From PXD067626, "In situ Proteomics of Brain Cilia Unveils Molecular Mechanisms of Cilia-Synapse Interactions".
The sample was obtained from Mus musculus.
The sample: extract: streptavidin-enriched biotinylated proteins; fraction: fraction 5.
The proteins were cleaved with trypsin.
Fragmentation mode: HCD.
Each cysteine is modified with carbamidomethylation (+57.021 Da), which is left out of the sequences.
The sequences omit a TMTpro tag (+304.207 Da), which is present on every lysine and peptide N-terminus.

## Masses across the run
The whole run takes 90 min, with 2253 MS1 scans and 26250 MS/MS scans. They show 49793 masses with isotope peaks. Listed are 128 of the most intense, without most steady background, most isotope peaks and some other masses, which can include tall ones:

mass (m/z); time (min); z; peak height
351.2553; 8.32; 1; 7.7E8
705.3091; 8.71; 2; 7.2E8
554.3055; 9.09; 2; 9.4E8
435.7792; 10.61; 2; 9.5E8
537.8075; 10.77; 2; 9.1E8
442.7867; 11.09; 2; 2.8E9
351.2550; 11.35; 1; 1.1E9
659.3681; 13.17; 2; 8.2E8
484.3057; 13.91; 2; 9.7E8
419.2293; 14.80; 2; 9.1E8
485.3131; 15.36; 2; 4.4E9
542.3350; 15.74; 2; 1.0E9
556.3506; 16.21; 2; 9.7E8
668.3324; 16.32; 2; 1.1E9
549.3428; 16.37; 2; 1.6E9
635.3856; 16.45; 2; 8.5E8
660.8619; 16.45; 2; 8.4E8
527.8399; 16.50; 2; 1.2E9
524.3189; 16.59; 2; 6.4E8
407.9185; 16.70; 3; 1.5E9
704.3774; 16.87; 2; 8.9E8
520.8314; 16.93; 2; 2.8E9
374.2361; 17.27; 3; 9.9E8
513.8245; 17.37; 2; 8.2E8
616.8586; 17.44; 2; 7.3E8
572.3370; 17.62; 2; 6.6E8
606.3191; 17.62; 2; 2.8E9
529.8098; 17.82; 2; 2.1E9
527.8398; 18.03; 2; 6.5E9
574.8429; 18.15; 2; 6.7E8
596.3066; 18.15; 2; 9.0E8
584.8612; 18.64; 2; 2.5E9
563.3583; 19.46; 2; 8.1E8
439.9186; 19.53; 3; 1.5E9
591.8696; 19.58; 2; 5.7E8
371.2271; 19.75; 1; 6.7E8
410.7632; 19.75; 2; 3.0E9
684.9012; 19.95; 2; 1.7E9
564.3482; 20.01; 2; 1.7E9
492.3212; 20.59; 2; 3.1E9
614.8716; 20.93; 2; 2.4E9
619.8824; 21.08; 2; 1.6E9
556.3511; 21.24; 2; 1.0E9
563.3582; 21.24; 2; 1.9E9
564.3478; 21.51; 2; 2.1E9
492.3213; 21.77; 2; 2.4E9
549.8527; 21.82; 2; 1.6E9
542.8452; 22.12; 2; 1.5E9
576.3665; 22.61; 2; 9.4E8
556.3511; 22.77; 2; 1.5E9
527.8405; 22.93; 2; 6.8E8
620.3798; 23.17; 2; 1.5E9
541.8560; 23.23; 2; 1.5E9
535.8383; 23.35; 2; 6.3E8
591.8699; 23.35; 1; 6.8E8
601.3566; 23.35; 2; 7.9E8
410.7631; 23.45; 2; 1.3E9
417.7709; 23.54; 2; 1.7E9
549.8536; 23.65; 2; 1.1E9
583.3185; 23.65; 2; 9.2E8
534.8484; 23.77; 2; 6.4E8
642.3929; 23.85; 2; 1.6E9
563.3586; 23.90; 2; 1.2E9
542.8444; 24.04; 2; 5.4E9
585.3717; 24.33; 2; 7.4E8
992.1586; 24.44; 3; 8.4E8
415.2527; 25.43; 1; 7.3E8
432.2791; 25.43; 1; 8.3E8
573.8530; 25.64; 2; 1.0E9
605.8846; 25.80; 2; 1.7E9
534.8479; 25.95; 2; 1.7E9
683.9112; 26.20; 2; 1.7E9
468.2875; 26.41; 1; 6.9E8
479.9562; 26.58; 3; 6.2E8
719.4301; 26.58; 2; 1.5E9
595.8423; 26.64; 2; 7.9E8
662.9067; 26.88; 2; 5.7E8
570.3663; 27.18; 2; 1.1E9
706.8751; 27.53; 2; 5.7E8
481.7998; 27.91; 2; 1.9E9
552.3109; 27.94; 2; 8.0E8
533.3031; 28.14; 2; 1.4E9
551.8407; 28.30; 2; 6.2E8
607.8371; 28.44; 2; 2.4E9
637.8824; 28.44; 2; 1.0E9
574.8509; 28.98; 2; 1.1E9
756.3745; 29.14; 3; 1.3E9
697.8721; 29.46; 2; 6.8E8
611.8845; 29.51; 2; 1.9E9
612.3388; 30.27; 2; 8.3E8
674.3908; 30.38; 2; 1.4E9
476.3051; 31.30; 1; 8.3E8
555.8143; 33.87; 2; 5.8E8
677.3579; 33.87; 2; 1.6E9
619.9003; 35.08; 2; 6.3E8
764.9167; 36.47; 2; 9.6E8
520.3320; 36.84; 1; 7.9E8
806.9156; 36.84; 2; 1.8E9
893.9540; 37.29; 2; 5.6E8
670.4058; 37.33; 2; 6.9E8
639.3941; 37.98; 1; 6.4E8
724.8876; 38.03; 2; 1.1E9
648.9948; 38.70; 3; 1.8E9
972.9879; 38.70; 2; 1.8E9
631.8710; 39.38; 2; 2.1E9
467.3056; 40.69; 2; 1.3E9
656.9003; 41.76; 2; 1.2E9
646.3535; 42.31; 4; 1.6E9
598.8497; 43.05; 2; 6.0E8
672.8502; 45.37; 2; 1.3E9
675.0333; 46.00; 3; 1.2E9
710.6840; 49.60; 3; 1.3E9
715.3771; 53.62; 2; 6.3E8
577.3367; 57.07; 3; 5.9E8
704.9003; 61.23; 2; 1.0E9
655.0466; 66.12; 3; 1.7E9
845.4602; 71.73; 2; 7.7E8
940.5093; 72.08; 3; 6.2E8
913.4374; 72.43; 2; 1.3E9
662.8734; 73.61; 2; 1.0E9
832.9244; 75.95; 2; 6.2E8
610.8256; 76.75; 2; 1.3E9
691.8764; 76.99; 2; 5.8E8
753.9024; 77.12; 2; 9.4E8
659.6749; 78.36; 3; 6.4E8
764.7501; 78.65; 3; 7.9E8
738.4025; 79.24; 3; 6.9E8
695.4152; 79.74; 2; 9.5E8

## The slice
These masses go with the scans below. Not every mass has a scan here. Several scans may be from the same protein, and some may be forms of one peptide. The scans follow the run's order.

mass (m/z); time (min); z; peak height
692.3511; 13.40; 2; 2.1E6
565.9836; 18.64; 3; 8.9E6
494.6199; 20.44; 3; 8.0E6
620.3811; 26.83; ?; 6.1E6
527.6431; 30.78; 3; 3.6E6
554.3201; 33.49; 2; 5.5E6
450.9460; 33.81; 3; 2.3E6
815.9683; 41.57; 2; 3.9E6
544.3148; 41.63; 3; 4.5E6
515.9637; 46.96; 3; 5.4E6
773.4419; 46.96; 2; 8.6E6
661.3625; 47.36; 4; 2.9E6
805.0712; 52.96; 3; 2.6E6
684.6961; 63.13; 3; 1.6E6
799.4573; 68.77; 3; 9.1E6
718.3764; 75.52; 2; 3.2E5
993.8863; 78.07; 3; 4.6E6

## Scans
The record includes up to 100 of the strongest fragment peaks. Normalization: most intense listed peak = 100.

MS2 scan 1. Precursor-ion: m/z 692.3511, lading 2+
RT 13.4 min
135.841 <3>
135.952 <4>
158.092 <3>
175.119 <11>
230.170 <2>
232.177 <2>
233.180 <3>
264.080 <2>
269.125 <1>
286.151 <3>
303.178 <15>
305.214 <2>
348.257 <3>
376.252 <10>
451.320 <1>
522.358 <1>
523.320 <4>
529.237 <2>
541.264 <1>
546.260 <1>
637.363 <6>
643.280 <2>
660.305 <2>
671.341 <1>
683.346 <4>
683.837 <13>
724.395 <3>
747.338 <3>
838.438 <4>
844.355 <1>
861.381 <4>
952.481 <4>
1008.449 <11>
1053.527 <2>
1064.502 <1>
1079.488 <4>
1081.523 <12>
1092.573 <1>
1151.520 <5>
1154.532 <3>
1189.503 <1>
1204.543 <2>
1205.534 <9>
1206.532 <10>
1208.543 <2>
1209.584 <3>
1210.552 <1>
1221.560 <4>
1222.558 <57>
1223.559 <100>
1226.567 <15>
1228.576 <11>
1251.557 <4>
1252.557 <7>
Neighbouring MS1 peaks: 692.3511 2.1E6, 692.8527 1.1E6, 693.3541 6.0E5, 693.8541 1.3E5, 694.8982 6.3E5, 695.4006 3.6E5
Ranking: {"AFNSNNEQR": 0.99}
Explained peaks: 158.092 y1-NH3, 175.119 y1, 286.151 y2-NH3, 303.178 y2, 305.214 whole tag, 348.257 a1, 376.252 b1, 523.320 b2, 529.237 y4-NH3, 546.260 y4, 637.363 b3, 643.280 y5-NH3, 660.305 y5, 683.346 p-H2O^2, 683.837 p-NH3^2, 724.395 b4, 747.338 y6, 838.438 b5, 844.355 y7-NH3, 861.381 y7, 952.481 b6, 1008.449 y8, 1053.527 a7, 1064.502 b7-NH3, 1081.523 b7, 1209.584 b8

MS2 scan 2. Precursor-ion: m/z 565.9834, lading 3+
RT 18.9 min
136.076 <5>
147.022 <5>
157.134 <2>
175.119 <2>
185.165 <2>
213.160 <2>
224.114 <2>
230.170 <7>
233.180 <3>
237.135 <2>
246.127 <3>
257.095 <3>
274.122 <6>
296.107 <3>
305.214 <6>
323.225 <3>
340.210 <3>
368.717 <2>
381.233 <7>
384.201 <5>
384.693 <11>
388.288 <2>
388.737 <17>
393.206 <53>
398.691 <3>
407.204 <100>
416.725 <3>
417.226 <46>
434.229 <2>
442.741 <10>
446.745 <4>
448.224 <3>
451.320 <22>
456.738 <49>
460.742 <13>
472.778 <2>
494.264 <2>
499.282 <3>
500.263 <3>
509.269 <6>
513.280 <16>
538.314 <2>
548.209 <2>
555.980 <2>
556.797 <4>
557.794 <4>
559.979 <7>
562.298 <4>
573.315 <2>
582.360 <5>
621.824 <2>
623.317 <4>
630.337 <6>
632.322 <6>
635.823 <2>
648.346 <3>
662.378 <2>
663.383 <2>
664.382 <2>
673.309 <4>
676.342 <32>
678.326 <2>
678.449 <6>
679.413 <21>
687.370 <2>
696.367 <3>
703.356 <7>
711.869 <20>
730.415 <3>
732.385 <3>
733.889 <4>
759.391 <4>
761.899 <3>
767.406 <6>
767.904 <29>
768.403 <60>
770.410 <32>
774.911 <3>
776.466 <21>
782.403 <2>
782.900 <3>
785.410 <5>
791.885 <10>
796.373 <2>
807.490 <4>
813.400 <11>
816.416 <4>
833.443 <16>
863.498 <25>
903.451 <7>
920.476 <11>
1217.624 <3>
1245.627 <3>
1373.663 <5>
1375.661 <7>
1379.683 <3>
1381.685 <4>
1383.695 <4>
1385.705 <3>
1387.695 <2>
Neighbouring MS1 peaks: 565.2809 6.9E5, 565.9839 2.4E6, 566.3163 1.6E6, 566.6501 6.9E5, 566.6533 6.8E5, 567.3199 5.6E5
Ranking: {"REQDSPPMK": 0.98}
Explained peaks: 305.214 whole tag, 340.210 y3^2, 388.737 y4^2, 417.226 b4^2, 451.320 y1, 460.742 b5^2, 500.263 b6-H2O^2, 509.269 b6^2, 557.794 b7^2, 559.979 p-H2O^3, 582.360 y2, 623.317 b8^2, 679.413 y3, 776.466 y4, 816.416 b4-NH3, 833.443 b4, 863.498 y5, 903.451 b5-NH3, 920.476 b5, 1217.624 y8-H2O, 1245.627 b8

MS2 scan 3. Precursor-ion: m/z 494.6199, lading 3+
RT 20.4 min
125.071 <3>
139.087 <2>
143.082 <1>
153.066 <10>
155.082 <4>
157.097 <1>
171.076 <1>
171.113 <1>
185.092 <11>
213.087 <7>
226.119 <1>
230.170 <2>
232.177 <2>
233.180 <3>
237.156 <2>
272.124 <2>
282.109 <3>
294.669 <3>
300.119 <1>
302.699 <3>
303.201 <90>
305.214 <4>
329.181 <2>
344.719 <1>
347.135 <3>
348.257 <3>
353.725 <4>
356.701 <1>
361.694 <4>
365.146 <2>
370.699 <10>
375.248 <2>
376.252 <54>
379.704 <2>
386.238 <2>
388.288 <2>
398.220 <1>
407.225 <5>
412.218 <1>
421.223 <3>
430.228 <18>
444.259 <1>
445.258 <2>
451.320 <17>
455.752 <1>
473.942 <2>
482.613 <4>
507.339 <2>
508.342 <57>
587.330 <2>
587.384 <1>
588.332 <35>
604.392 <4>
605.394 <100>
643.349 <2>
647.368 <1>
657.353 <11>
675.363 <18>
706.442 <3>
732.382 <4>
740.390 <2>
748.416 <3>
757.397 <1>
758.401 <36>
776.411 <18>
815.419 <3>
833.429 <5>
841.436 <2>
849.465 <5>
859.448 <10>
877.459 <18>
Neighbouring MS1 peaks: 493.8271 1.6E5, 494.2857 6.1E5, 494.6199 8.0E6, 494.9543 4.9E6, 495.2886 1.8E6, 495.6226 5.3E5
Ranking: {"APDSTTPGK": 0.99}
Explained peaks: 155.082 internal-PG, 185.092 internal-PD-CO, 213.087 internal-PD, 282.109 internal-PDS-H2O, 300.119 internal-PDS, 303.201 y3^2, 305.214 whole tag, 344.719 y4-H2O^2, 348.257 a1, 353.725 y4^2, 376.252 b1, 451.320 y1, 508.342 y2, 587.384 y3-H2O, 588.332 b3, 605.394 y3, 647.368 a4, 657.353 b4-H2O, 675.363 b4, 706.442 y4, 748.416 a5, 758.401 b5-H2O, 776.411 b5, 849.465 a6, 859.448 b6-H2O, 877.459 b6

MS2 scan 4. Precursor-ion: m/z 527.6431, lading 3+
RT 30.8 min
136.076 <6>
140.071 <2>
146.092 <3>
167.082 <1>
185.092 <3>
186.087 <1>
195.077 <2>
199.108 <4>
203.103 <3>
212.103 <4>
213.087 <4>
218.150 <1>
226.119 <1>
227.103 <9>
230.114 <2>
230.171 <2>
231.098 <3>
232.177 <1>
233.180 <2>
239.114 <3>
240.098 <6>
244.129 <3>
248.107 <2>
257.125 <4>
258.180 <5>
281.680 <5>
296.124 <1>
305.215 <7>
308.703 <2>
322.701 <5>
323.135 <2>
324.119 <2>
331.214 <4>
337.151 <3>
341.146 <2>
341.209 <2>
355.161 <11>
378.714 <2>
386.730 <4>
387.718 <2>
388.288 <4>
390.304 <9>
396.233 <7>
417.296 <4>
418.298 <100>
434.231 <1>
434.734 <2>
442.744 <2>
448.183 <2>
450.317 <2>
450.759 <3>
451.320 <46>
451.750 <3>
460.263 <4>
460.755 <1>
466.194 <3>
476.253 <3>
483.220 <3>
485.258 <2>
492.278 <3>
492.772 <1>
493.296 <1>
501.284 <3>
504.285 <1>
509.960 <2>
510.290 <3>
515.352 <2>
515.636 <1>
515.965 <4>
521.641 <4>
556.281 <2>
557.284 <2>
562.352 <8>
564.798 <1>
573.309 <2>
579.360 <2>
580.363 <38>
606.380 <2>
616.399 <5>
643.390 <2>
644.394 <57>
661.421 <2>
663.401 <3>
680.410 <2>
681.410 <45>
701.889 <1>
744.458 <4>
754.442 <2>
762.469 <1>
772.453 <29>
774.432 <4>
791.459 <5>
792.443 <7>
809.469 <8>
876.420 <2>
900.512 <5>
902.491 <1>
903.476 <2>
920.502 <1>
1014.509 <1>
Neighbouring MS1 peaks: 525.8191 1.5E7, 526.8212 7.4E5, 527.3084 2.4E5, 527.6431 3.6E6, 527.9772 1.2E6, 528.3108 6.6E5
Ranking: {"LPEQQTEK": 0.99}
Explained peaks: 199.108 internal-PE-CO, 203.103 internal-TE-CO, 212.103 internal-QT-H2O, 213.087 internal-TE-H2O, 227.103 internal-PE, 230.114 internal-QT, 231.098 internal-TE, 257.125 internal-QQ, 281.680 y2-H2O^2, 305.215 whole tag, 337.151 internal-PEQ-H2O, 341.209 y3^2, 355.161 internal-PEQ, 390.304 a1, 396.233 y4-H2O^2, 418.298 b1, 451.320 y1, 460.263 y5-H2O^2, 460.755 y5-NH3^2, 483.220 internal-PEQQ, 515.352 b2, 521.641 p-H2O^3, 562.352 y2-H2O, 573.309 y7-H2O^2, 580.363 y2, 616.399 a3, 644.394 b3, 663.401 y3-H2O, 681.410 y3, 744.458 a4, 754.442 b4-H2O, 772.453 b4, 791.459 y4-H2O, 792.443 y4-NH3, 809.469 y4, 900.512 b5, 920.502 y5-NH3

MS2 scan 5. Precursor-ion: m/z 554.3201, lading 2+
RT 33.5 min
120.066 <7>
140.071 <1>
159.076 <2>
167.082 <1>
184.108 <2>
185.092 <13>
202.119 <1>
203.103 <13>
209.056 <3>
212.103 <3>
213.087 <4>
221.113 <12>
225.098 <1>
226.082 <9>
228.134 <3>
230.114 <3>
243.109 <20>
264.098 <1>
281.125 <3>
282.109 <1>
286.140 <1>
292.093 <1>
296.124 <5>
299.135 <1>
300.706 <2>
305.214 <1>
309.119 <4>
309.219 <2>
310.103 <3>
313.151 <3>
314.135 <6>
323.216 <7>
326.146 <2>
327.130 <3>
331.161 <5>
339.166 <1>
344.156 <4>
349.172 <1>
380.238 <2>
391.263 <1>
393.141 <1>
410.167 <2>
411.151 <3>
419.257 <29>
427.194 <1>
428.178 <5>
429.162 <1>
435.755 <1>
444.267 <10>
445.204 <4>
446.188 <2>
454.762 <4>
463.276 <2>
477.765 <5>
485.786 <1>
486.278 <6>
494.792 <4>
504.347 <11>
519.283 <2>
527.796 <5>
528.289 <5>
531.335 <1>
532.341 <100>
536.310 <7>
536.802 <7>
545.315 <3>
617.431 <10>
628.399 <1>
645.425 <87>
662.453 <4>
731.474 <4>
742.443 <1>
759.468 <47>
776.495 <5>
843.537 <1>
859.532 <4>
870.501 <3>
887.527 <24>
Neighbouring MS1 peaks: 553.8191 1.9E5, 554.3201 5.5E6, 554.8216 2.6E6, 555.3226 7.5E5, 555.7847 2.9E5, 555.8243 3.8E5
Ranking: {"NLINQTT": 0.99}
Explained peaks: 120.066 y1, 202.119 internal-QT-CO, 203.103 y2-H2O, 212.103 internal-QT-H2O, 221.113 y2, 228.134 internal-IN, 230.114 internal-QT, 243.109 internal-NQ, 305.214 whole tag, 326.146 internal-NQT-H2O, 331.161 y3-H2O, 344.156 internal-NQT, 349.172 y3, 391.263 a1, 419.257 b1, 445.204 y4-H2O, 446.188 y4-NH3, 504.347 a2, 532.341 b2, 545.315 p-H2O^2, 617.431 a3, 628.399 b3-NH3, 645.425 b3, 731.474 a4, 742.443 b4-NH3, 759.468 b4, 859.532 a5, 870.501 b5-NH3, 887.527 b5

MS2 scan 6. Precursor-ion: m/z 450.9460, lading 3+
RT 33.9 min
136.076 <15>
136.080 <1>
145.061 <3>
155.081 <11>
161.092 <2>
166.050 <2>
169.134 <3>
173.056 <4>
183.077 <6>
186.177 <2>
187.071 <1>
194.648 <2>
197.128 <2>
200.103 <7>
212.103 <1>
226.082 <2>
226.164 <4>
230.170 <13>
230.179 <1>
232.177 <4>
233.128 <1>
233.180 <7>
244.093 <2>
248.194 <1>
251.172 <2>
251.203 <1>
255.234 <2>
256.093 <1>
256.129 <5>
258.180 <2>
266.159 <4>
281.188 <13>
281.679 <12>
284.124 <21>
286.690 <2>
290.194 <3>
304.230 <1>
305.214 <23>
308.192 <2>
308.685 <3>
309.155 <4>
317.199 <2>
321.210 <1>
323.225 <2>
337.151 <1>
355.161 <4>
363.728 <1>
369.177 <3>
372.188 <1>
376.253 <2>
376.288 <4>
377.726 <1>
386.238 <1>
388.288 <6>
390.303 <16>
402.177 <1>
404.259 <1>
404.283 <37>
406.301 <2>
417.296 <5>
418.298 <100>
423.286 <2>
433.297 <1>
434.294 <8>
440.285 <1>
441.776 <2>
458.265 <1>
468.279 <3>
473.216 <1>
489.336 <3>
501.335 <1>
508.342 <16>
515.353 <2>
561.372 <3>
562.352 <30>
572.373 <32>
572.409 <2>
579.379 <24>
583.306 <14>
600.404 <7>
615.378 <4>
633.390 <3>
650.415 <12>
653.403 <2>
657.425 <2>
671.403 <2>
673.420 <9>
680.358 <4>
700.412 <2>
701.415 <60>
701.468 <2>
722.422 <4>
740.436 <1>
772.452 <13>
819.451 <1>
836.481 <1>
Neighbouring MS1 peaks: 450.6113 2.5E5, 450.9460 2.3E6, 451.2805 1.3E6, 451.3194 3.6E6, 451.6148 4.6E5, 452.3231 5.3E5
Ranking: {"LPGEAQK": 0.99}
Explained peaks: 155.081 internal-PG, 187.071 internal-GE, 200.103 internal-AQ, 226.164 y1^2, 281.679 y2-NH3^2, 284.124 internal-PGE, 290.194 y2^2, 305.214 whole tag, 317.199 y3-NH3^2, 355.161 internal-PGEA, 390.303 a1, 418.298 b1, 434.294 y1-NH3, 458.265 y6-H2O^2, 515.353 b2, 561.372 y2-H2O, 562.352 y2-NH3, 572.373 b3, 579.379 y2, 633.390 y3-NH3, 650.415 y3, 673.420 a4, 701.415 b4, 772.452 b5, 819.451 y5-NH3, 836.481 y5

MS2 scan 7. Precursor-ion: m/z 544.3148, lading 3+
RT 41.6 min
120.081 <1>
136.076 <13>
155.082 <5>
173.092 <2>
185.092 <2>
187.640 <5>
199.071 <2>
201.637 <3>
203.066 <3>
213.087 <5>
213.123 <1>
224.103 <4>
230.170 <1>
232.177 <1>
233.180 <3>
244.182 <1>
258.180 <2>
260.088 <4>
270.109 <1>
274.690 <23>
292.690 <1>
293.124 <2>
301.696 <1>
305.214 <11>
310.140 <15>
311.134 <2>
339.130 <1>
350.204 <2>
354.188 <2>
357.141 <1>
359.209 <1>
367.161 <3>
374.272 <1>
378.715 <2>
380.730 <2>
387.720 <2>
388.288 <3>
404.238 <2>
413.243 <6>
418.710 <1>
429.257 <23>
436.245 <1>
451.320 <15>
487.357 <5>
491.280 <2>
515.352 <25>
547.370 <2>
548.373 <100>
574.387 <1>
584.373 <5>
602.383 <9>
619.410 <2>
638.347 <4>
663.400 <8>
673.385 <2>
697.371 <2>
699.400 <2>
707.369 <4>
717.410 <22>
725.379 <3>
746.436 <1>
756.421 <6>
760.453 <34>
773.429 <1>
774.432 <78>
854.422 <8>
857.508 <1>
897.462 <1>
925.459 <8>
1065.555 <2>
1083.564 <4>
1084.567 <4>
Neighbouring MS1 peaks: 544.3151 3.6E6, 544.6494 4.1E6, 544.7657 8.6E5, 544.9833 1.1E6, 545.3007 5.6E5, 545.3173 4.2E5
Ranking: {"PLSDGPPDPK": 0.99}
Explained peaks: 155.082 internal-GP, 185.092 internal-PD-CO, 203.066 internal-SD, 213.087 internal-PD, 260.088 internal-SDG, 270.109 internal-DGP, 274.690 y2^2, 305.214 whole tag, 310.140 internal-PPD, 357.141 internal-SDGP, 367.161 internal-DGPP, 374.272 a1, 380.730 y4^2, 429.257 y5^2, 451.320 y1, 487.357 a2, 515.352 b2, 548.373 y2, 574.387 a3, 584.373 b3-H2O, 602.383 b3, 663.400 y3, 699.400 b4-H2O, 717.410 b4, 746.436 a5, 756.421 b5-H2O, 760.453 y4, 774.432 b5, 857.508 y5, 1065.555 b8-H2O, 1083.564 b8, 1084.567 b8 13C

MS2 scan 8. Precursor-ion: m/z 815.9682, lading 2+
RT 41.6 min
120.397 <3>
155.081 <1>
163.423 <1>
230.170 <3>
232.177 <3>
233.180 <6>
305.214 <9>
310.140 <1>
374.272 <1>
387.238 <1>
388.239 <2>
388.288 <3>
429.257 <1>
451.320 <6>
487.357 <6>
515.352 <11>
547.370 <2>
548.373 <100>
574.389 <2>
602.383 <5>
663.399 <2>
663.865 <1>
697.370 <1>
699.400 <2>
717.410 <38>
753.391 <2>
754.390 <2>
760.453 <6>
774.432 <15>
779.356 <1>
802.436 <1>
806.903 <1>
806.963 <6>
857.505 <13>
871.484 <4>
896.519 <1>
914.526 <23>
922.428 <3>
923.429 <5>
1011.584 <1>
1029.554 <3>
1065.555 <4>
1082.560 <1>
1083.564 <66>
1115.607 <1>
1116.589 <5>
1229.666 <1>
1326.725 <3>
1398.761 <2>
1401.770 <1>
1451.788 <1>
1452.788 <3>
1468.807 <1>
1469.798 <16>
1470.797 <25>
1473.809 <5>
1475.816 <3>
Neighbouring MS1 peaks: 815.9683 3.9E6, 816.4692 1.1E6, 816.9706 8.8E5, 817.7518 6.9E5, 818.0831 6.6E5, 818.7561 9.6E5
Same neutral mass as scan 7, at another charge and at about the same time. The peaks in common include that scan's b5, b8, y1, y2, y3, y4, y5 and y5^2.
Ranking: {"PLSDGPPDPK": 0.99}
Explained peaks: 155.081 internal-GP, 305.214 whole tag, 310.140 internal-PPD, 374.272 a1, 429.257 y5^2, 451.320 y1, 487.357 a2, 515.352 b2, 548.373 y2, 574.389 a3, 602.383 b3, 663.399 y3, 699.400 b4-H2O, 717.410 b4, 760.453 y4, 774.432 b5, 806.963 p-H2O^2, 857.505 y5, 871.484 b6, 896.519 y6-H2O, 914.526 y6, 1029.554 y7, 1065.555 b8-H2O, 1083.564 b8, 1116.589 y8, 1229.666 y9

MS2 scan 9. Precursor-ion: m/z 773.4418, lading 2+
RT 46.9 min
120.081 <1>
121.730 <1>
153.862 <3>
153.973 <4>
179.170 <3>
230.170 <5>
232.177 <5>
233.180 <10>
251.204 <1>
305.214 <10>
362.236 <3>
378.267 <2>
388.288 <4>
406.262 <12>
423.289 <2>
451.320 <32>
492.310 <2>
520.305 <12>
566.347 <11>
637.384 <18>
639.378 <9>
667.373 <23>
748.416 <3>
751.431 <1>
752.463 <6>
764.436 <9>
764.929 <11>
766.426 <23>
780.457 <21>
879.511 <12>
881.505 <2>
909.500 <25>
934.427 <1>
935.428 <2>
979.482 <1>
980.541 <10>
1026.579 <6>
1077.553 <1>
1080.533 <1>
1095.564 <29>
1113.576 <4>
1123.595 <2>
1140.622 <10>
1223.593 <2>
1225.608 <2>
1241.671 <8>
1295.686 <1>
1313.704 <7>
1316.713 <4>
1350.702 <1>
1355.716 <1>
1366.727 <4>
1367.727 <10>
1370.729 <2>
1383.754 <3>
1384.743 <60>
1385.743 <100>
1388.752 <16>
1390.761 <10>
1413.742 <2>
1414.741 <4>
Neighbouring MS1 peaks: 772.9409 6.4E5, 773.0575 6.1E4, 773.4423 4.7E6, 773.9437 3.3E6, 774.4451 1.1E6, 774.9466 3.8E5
Ranking: {"TNFIEADK": 0.99}
Explained peaks: 120.081 imm(F), 305.214 whole tag, 378.267 a1, 406.262 b1, 451.320 y1, 492.310 a2, 520.305 b2, 566.347 y2, 637.384 y3, 639.378 a3, 667.373 b3, 748.416 y4-H2O, 752.463 a4, 764.436 p-H2O^2, 764.929 p-NH3^2, 766.426 y4, 780.457 b4, 879.511 y5, 881.505 a5, 909.500 b5, 980.541 b6, 1026.579 y6, 1077.553 b7-H2O, 1095.564 b7, 1123.595 y7-NH3, 1140.622 y7

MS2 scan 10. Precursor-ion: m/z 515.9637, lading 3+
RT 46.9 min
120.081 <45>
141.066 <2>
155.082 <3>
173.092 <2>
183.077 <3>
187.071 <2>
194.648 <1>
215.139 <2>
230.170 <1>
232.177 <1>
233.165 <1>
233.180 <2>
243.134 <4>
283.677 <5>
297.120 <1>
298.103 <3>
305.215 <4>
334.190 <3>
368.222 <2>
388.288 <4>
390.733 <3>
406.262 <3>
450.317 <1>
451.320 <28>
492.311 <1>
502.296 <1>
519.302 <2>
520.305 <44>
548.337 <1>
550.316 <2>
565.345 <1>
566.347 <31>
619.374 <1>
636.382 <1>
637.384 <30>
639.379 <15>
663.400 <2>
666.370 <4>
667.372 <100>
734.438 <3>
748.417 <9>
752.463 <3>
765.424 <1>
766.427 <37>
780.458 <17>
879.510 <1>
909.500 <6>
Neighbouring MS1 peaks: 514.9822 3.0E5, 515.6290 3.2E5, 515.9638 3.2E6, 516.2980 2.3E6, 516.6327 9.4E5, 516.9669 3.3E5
The same neutral mass as scan 9, in a different charge state and at about the same time. The peaks in common include that scan's b3, b4, b5, y1, y2, y3, y4 and y5.
Ranking: {"TNFIEADK": 0.99}
Explained peaks: 120.081 imm(F), 187.071 internal-AD, 215.139 internal-IE-CO, 243.134 internal-IE, 283.677 y2^2, 305.215 whole tag, 406.262 b1, 451.320 y1, 492.311 a2, 502.296 b2-H2O, 520.305 b2, 548.337 y2-H2O, 566.347 y2, 619.374 y3-H2O, 637.384 y3, 639.379 a3, 667.372 b3, 748.417 y4-H2O, 752.463 a4, 766.427 y4, 780.458 b4, 879.510 y5, 909.500 b5

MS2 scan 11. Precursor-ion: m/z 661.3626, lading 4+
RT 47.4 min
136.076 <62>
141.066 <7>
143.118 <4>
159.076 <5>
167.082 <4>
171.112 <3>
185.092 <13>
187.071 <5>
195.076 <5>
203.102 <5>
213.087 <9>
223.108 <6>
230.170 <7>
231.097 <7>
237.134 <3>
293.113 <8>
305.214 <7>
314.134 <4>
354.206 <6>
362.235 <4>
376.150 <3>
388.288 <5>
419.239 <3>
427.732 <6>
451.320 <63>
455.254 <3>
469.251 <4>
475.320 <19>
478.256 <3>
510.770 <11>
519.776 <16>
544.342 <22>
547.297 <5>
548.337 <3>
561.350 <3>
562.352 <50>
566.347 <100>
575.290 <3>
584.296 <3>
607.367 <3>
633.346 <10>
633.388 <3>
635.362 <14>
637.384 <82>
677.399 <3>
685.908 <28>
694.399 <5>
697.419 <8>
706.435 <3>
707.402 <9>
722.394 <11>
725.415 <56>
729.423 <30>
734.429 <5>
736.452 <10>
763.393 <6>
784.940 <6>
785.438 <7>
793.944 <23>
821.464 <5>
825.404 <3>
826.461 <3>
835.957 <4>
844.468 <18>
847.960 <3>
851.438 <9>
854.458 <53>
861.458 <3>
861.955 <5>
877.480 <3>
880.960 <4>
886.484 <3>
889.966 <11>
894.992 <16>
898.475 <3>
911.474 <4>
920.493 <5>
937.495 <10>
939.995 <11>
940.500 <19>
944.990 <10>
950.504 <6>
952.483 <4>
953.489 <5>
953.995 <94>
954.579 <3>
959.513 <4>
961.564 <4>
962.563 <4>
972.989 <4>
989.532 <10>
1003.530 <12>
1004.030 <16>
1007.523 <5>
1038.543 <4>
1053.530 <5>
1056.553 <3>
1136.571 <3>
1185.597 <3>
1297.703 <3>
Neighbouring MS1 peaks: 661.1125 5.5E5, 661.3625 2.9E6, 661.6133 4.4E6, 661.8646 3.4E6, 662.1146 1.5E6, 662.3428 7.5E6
Ranking: {"GLSYETTESPRPVGQVADK": 0.99}
Explained peaks: 136.076 imm(Y), 143.118 internal-VA-CO, 159.076 internal-AD-CO, 167.082 internal-SP-H2O, 171.112 internal-VA, 185.092 internal-SP, 187.071 internal-AD, 203.102 internal-TT, 213.087 internal-ET-H2O, 231.097 internal-ET, 293.113 internal-YE, 305.214 whole tag, 314.134 internal-ESP, 362.235 b1, 451.320 y1, 475.320 b2, 544.342 b3-H2O, 548.337 y2-H2O, 562.352 b3, 566.347 y2, 635.362 internal-PRPVGQ, 637.384 y3, 677.399 y10-NH3^2, 685.908 y10^2, 697.419 a4, 707.402 b4-H2O, 725.415 b4, 729.423 y11^2, 736.452 y4, 763.393 b11^2, 784.940 y12-H2O^2, 785.438 y12-NH3^2, 793.944 y12^2, 826.461 a5, 835.957 y13-NH3^2, 844.468 y13^2, 854.458 b5, 861.458 b13^2, 861.955 b13^2 13C, 880.960 b14-H2O^2, 886.484 y14-NH3^2, 889.966 b14^2, 894.992 y14^2, 937.495 b6-H2O, 944.990 b15-H2O^2, 950.504 y15-H2O^2, 953.995 b15^2, 959.513 y15^2, 1003.530 b16^2, 1004.030 b16^2 13C, 1038.543 b7-H2O, 1056.553 b7, 1185.597 b8

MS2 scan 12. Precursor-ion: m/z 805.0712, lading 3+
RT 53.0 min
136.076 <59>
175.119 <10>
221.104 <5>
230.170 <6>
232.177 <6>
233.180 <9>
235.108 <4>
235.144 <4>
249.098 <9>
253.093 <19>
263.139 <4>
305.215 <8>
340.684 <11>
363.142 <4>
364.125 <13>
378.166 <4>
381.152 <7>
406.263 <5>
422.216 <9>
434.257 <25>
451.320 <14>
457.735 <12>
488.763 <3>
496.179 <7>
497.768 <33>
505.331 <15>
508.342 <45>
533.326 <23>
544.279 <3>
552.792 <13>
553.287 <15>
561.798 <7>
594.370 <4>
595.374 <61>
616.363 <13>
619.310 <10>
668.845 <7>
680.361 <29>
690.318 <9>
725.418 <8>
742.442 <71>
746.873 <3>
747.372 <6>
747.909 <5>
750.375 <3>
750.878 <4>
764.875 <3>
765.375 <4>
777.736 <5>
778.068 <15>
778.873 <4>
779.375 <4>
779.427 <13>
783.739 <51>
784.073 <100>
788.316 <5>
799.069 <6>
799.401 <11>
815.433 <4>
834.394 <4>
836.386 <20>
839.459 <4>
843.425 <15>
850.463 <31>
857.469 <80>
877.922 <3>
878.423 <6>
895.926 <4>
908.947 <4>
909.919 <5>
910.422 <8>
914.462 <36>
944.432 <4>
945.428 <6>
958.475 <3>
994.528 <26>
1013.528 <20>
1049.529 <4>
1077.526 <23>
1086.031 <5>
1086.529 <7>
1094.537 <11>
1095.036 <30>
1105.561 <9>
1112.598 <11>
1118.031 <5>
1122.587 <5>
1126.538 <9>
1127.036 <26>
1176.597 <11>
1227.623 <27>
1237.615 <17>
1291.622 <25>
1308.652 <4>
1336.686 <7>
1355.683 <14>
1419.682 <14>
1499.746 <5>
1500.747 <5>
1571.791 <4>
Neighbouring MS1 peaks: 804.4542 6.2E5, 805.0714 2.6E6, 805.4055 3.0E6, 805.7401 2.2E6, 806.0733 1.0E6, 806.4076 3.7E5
Ranking: {"EVM(ox)YAYVDQHDFSGK": 0.99}
Explained peaks: 136.076 imm(Y), 235.108 internal-YA, 235.144 internal-YV-CO, 253.093 internal-HD, 263.139 internal-YV, 305.215 whole tag, 378.166 internal-YVD, 381.152 internal-DQH, 406.263 a1, 434.257 b1, 451.320 y1, 488.763 y6-H2O^2, 496.179 internal-DQHD, 497.768 y6^2, 505.331 a2, 508.342 y2, 533.326 b2, 552.792 y7-H2O^2, 553.287 y7-NH3^2, 561.798 y7^2, 595.374 y3, 616.363 b3-CH4SO, 619.310 y8^2, 668.845 y9^2, 680.361 b3, 725.418 y4-NH3, 742.442 y4, 750.375 y10^2, 750.878 y10^2 13C, 778.873 b10^2, 779.375 b10^2 13C, 779.427 b4-CH4SO, 783.739 p-CH4SO^3, 784.073 p-CH4SO^3 13C, 799.069 p-H2O^3, 799.401 p-NH3^3, 815.433 a4, 836.386 b11^2, 839.459 y5-H2O, 843.425 b4, 850.463 b5-CH4SO, 857.469 y5, 909.919 b12^2, 910.422 b12^2 13C, 914.462 b5, 944.432 b13-H2O^2, 994.528 y6, 1013.528 b6-CH4SO, 1049.529 a6, 1077.526 b6, 1105.561 y7-NH3, 1112.598 b7-CH4SO, 1122.587 y7, 1176.597 b7, 1227.623 b8-CH4SO, 1237.615 y8, 1291.622 b8, 1336.686 y9, 1355.683 b9-CH4SO, 1419.682 b9, 1499.746 y10, 1500.747 y10 13C

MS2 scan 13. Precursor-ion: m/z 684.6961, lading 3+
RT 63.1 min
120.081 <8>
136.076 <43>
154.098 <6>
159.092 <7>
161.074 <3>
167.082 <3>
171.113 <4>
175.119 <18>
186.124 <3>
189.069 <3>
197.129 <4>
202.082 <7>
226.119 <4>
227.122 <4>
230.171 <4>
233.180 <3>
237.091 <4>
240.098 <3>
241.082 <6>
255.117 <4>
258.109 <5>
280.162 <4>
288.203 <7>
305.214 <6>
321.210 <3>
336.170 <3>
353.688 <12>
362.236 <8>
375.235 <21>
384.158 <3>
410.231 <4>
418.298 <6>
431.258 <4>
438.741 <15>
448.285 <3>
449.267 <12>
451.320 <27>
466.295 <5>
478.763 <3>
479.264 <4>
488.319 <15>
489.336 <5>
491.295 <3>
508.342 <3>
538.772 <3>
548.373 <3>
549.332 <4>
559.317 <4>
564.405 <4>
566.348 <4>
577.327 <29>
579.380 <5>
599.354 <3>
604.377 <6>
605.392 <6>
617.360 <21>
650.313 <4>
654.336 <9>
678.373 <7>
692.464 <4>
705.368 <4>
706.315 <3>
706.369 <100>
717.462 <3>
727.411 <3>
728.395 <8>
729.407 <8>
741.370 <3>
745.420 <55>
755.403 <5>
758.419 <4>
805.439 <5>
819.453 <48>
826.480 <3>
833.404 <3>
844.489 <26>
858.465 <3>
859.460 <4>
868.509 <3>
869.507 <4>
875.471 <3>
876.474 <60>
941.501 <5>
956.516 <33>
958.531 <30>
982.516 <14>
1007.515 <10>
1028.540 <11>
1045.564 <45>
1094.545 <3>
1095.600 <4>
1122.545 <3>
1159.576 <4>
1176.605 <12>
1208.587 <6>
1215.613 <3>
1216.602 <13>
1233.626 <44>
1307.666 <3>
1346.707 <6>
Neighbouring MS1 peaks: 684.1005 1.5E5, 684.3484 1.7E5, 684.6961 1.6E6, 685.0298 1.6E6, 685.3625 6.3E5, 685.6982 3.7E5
Ranking: {"GSQELGMSNVQELSLR": 0.99}
Explained peaks: 161.074 internal-GM-CO, 171.113 internal-LG, 175.119 y1, 189.069 internal-GM, 202.082 internal-SN, 240.098 internal-QE-H2O, 258.109 internal-QE, 288.203 y2, 305.214 whole tag, 362.236 b1, 375.235 y3, 431.258 b2-H2O, 449.267 b2, 488.319 y4, 549.332 a3, 559.317 b3-H2O, 577.327 b3, 599.354 y5-H2O, 617.360 y5, 678.373 a4, 706.369 b4, 727.411 y6-H2O, 728.395 y6-NH3, 745.420 y6, 819.453 b5, 826.480 y7-H2O, 844.489 y7, 858.465 b6-H2O, 876.474 b6, 941.501 y8-NH3, 958.531 y8, 1007.515 b7, 1028.540 y9-NH3, 1045.564 y9, 1094.545 b8, 1159.576 y10-NH3, 1176.605 y10, 1208.587 b9, 1215.613 y11-H2O, 1216.602 y11-NH3, 1233.626 y11, 1307.666 b10, 1346.707 y12

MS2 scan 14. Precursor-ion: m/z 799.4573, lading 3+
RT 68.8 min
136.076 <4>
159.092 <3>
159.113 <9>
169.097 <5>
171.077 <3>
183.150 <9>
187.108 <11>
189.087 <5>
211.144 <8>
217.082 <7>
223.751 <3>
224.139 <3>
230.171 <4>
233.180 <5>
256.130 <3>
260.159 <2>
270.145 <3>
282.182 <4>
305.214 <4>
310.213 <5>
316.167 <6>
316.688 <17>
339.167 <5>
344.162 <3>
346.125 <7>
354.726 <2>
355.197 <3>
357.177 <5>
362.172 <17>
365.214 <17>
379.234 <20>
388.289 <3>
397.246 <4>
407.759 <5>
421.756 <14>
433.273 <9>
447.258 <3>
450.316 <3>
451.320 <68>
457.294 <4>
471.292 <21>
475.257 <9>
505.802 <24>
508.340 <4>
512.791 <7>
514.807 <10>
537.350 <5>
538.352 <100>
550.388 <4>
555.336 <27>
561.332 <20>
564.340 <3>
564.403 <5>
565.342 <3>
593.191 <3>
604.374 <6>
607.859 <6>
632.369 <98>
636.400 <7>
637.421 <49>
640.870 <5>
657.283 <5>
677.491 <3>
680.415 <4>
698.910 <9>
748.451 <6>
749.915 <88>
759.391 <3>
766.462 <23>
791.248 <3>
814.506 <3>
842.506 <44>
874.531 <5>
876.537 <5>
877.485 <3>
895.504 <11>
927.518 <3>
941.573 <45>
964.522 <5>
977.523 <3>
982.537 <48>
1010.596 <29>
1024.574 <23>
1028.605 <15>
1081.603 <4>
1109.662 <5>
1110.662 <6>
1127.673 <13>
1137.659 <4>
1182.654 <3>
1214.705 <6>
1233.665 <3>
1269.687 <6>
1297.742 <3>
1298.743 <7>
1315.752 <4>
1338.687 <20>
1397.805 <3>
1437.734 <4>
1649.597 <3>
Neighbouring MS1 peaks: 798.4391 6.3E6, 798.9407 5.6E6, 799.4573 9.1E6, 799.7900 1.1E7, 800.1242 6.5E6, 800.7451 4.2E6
Ranking: {"QQAPLVSVSTVSEEVSK": 0.99}
Explained peaks: 159.113 internal-VS-CO, 169.097 internal-AP, 171.077 internal-ST-H2O, 183.150 internal-PL-CO, 187.108 internal-VS, 189.087 internal-ST, 211.144 internal-PL, 217.082 internal-SE, 282.182 internal-APL, 305.214 whole tag, 310.213 internal-PLV, 346.125 internal-SEE, 397.246 internal-PLVS, 433.273 b1, 451.320 y1, 538.352 y2, 561.332 b2, 604.374 a3, 632.369 b3, 637.421 y3, 748.451 y4-H2O, 766.462 y4, 814.506 a5, 842.506 b5, 895.504 y5, 941.573 b6, 964.522 y6-H2O, 982.537 y6, 1010.596 b7-H2O, 1028.605 b7, 1081.603 y7, 1109.662 b8-H2O, 1110.662 b8-H2O 13C, 1127.673 b8, 1182.654 y8, 1214.705 b9, 1269.687 y9, 1297.742 b10-H2O, 1315.752 b10, 1397.805 b11-NH3

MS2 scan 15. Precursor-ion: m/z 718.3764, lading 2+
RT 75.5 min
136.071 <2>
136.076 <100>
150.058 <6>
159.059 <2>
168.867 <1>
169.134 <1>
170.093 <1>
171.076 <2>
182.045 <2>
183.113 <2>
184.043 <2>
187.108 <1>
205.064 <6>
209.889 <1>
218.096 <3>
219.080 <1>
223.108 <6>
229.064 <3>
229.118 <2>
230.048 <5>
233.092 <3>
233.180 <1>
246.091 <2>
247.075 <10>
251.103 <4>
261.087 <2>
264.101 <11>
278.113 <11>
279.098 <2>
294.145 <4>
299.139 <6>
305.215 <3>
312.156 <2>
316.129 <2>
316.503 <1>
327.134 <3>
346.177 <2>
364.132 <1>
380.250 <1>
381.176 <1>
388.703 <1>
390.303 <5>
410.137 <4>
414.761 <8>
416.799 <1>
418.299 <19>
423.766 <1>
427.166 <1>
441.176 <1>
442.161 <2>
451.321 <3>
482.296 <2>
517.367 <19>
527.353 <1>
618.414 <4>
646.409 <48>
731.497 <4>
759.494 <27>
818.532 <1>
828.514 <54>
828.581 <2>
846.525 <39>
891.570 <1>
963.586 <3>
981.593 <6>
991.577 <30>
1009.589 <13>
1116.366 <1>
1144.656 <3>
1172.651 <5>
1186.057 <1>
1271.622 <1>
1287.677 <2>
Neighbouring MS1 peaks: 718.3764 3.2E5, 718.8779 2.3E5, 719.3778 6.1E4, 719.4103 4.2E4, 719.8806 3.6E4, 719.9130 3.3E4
Ranking: {"IVEISYYNM": 0.99}
Explained peaks: 136.076 imm(Y), 150.058 y1, 223.108 internal-SY-CO, 229.118 internal-VE, 233.092 internal-SY-H2O, 246.091 y2-H2O, 247.075 y2-NH3, 251.103 internal-SY, 264.101 y2, 278.113 internal-YN, 299.139 internal-YY-CO, 305.215 whole tag, 327.134 internal-YY, 390.303 a1, 410.137 y3-NH3, 418.299 b1, 427.166 y3, 441.176 internal-YYN, 517.367 b2, 618.414 a3, 646.409 b3, 731.497 a4, 759.494 b4, 818.532 a5, 828.514 b5-H2O, 846.525 b5, 981.593 a6, 991.577 b6-H2O, 1009.589 b6, 1144.656 a7, 1172.651 b7

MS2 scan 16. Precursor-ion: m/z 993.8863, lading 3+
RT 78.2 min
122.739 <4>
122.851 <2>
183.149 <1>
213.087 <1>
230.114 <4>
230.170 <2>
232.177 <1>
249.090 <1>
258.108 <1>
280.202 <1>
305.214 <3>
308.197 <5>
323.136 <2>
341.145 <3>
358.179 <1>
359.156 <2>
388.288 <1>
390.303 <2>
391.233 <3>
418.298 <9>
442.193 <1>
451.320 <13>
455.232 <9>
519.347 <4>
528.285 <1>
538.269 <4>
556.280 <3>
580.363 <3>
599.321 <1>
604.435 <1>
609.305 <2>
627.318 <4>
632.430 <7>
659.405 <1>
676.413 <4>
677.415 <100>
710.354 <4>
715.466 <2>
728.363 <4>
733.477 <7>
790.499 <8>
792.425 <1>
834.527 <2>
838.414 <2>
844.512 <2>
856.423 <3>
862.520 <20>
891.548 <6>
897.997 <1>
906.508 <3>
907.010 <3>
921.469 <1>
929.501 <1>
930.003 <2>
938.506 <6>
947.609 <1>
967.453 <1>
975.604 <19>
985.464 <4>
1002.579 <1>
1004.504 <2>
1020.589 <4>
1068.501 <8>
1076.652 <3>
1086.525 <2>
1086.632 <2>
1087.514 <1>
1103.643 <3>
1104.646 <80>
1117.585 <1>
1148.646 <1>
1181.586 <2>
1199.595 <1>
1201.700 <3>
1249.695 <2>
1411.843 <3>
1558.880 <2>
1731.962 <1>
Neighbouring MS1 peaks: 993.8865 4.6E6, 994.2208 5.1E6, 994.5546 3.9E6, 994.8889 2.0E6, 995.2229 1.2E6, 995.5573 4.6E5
Ranking: {"ITLTEIEPPLM(ox)TATQETIPEK": 0.99}
Explained peaks: 230.114 internal-TQ, 249.090 internal-M(ox)T, 258.108 internal-QE, 305.214 whole tag, 308.197 internal-PPL, 341.145 internal-TQE-H2O, 358.179 internal-PLM(ox), 359.156 internal-TQE, 390.303 a1, 418.298 b1, 451.320 y1, 455.232 internal-PPLM(ox), 519.347 b2, 556.280 internal-PPLM(ox)T, 580.363 y2, 604.435 a3, 627.318 internal-PPLM(ox)TA, 632.430 b3, 659.405 y3-H2O, 677.415 y3, 715.466 b4-H2O, 733.477 b4, 790.499 y4, 834.527 a5, 844.512 b5-H2O, 862.520 b5, 891.548 y5, 906.508 y14-CH4SO^2, 907.010 y14-CH4SO^2 13C, 929.501 y14-H2O^2, 930.003 y14-H2O^2 13C, 938.506 y14^2, 947.609 a6, 975.604 b6, 1002.579 y6-H2O, 1020.589 y6, 1076.652 a7, 1086.632 b7-H2O, 1104.646 b7, 1148.646 y7, 1201.700 b8, 1249.695 y8, 1411.843 b10, 1558.880 b11

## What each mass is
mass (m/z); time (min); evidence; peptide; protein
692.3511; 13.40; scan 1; AFNSNNEQR; Arfgef1
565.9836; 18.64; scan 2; REQDSPPMK; Rtn1
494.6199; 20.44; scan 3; APDSTTPGK; Arfgef1
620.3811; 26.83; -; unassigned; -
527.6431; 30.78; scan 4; LPEQQTEK; Arfgef1
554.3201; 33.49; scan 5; NLINQTT; Arfgef1 (or a close relative)
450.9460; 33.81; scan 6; LPGEAQK; Arfgef1 (or a close relative)
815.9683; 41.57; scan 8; PLSDGPPDPK; Arfgef1
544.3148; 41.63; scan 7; PLSDGPPDPK; Arfgef1
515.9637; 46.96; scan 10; TNFIEADK; Arfgef1
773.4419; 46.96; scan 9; TNFIEADK; Arfgef1
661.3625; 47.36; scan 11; GLSYETTESPRPVGQVADK; Rtn1
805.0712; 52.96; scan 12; EVM(ox)YAYVDQHDFSGK; Arfgef1
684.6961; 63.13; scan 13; GSQELGMSNVQELSLR; Arfgef1
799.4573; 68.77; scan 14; QQAPLVSVSTVSEEVSK; Arfgef1
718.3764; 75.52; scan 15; IVEISYYNM; Arfgef1 (or a close relative)
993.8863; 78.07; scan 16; ITLTEIEPPLM(ox)TATQETIPEK; Rtn1

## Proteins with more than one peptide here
- Scans 1, 3, 4, 5, 6, 7, 8, 9, 10, 12, 13, 14 and 15: 11 peptides of Brefeldin A-inhibited guanine nucleotide-exchange protein 1 (Arfgef1, G3X9K3). These scans cover residues 72-79, 116-124, 187-193, 434-443, 591-606, 758-772, 787-793, 1166-1174, 1437-1444, 1582-1598 and 1692-1700 of its 1846 residues. 3 of the peptides could also come from a close relative.
- Scans 2, 11 and 16: 3 peptides of Reticulon-1 (Rtn1, Q8K0T0). These scans cover residues 283-303, 365-383 and 483-491 of its 780 residues.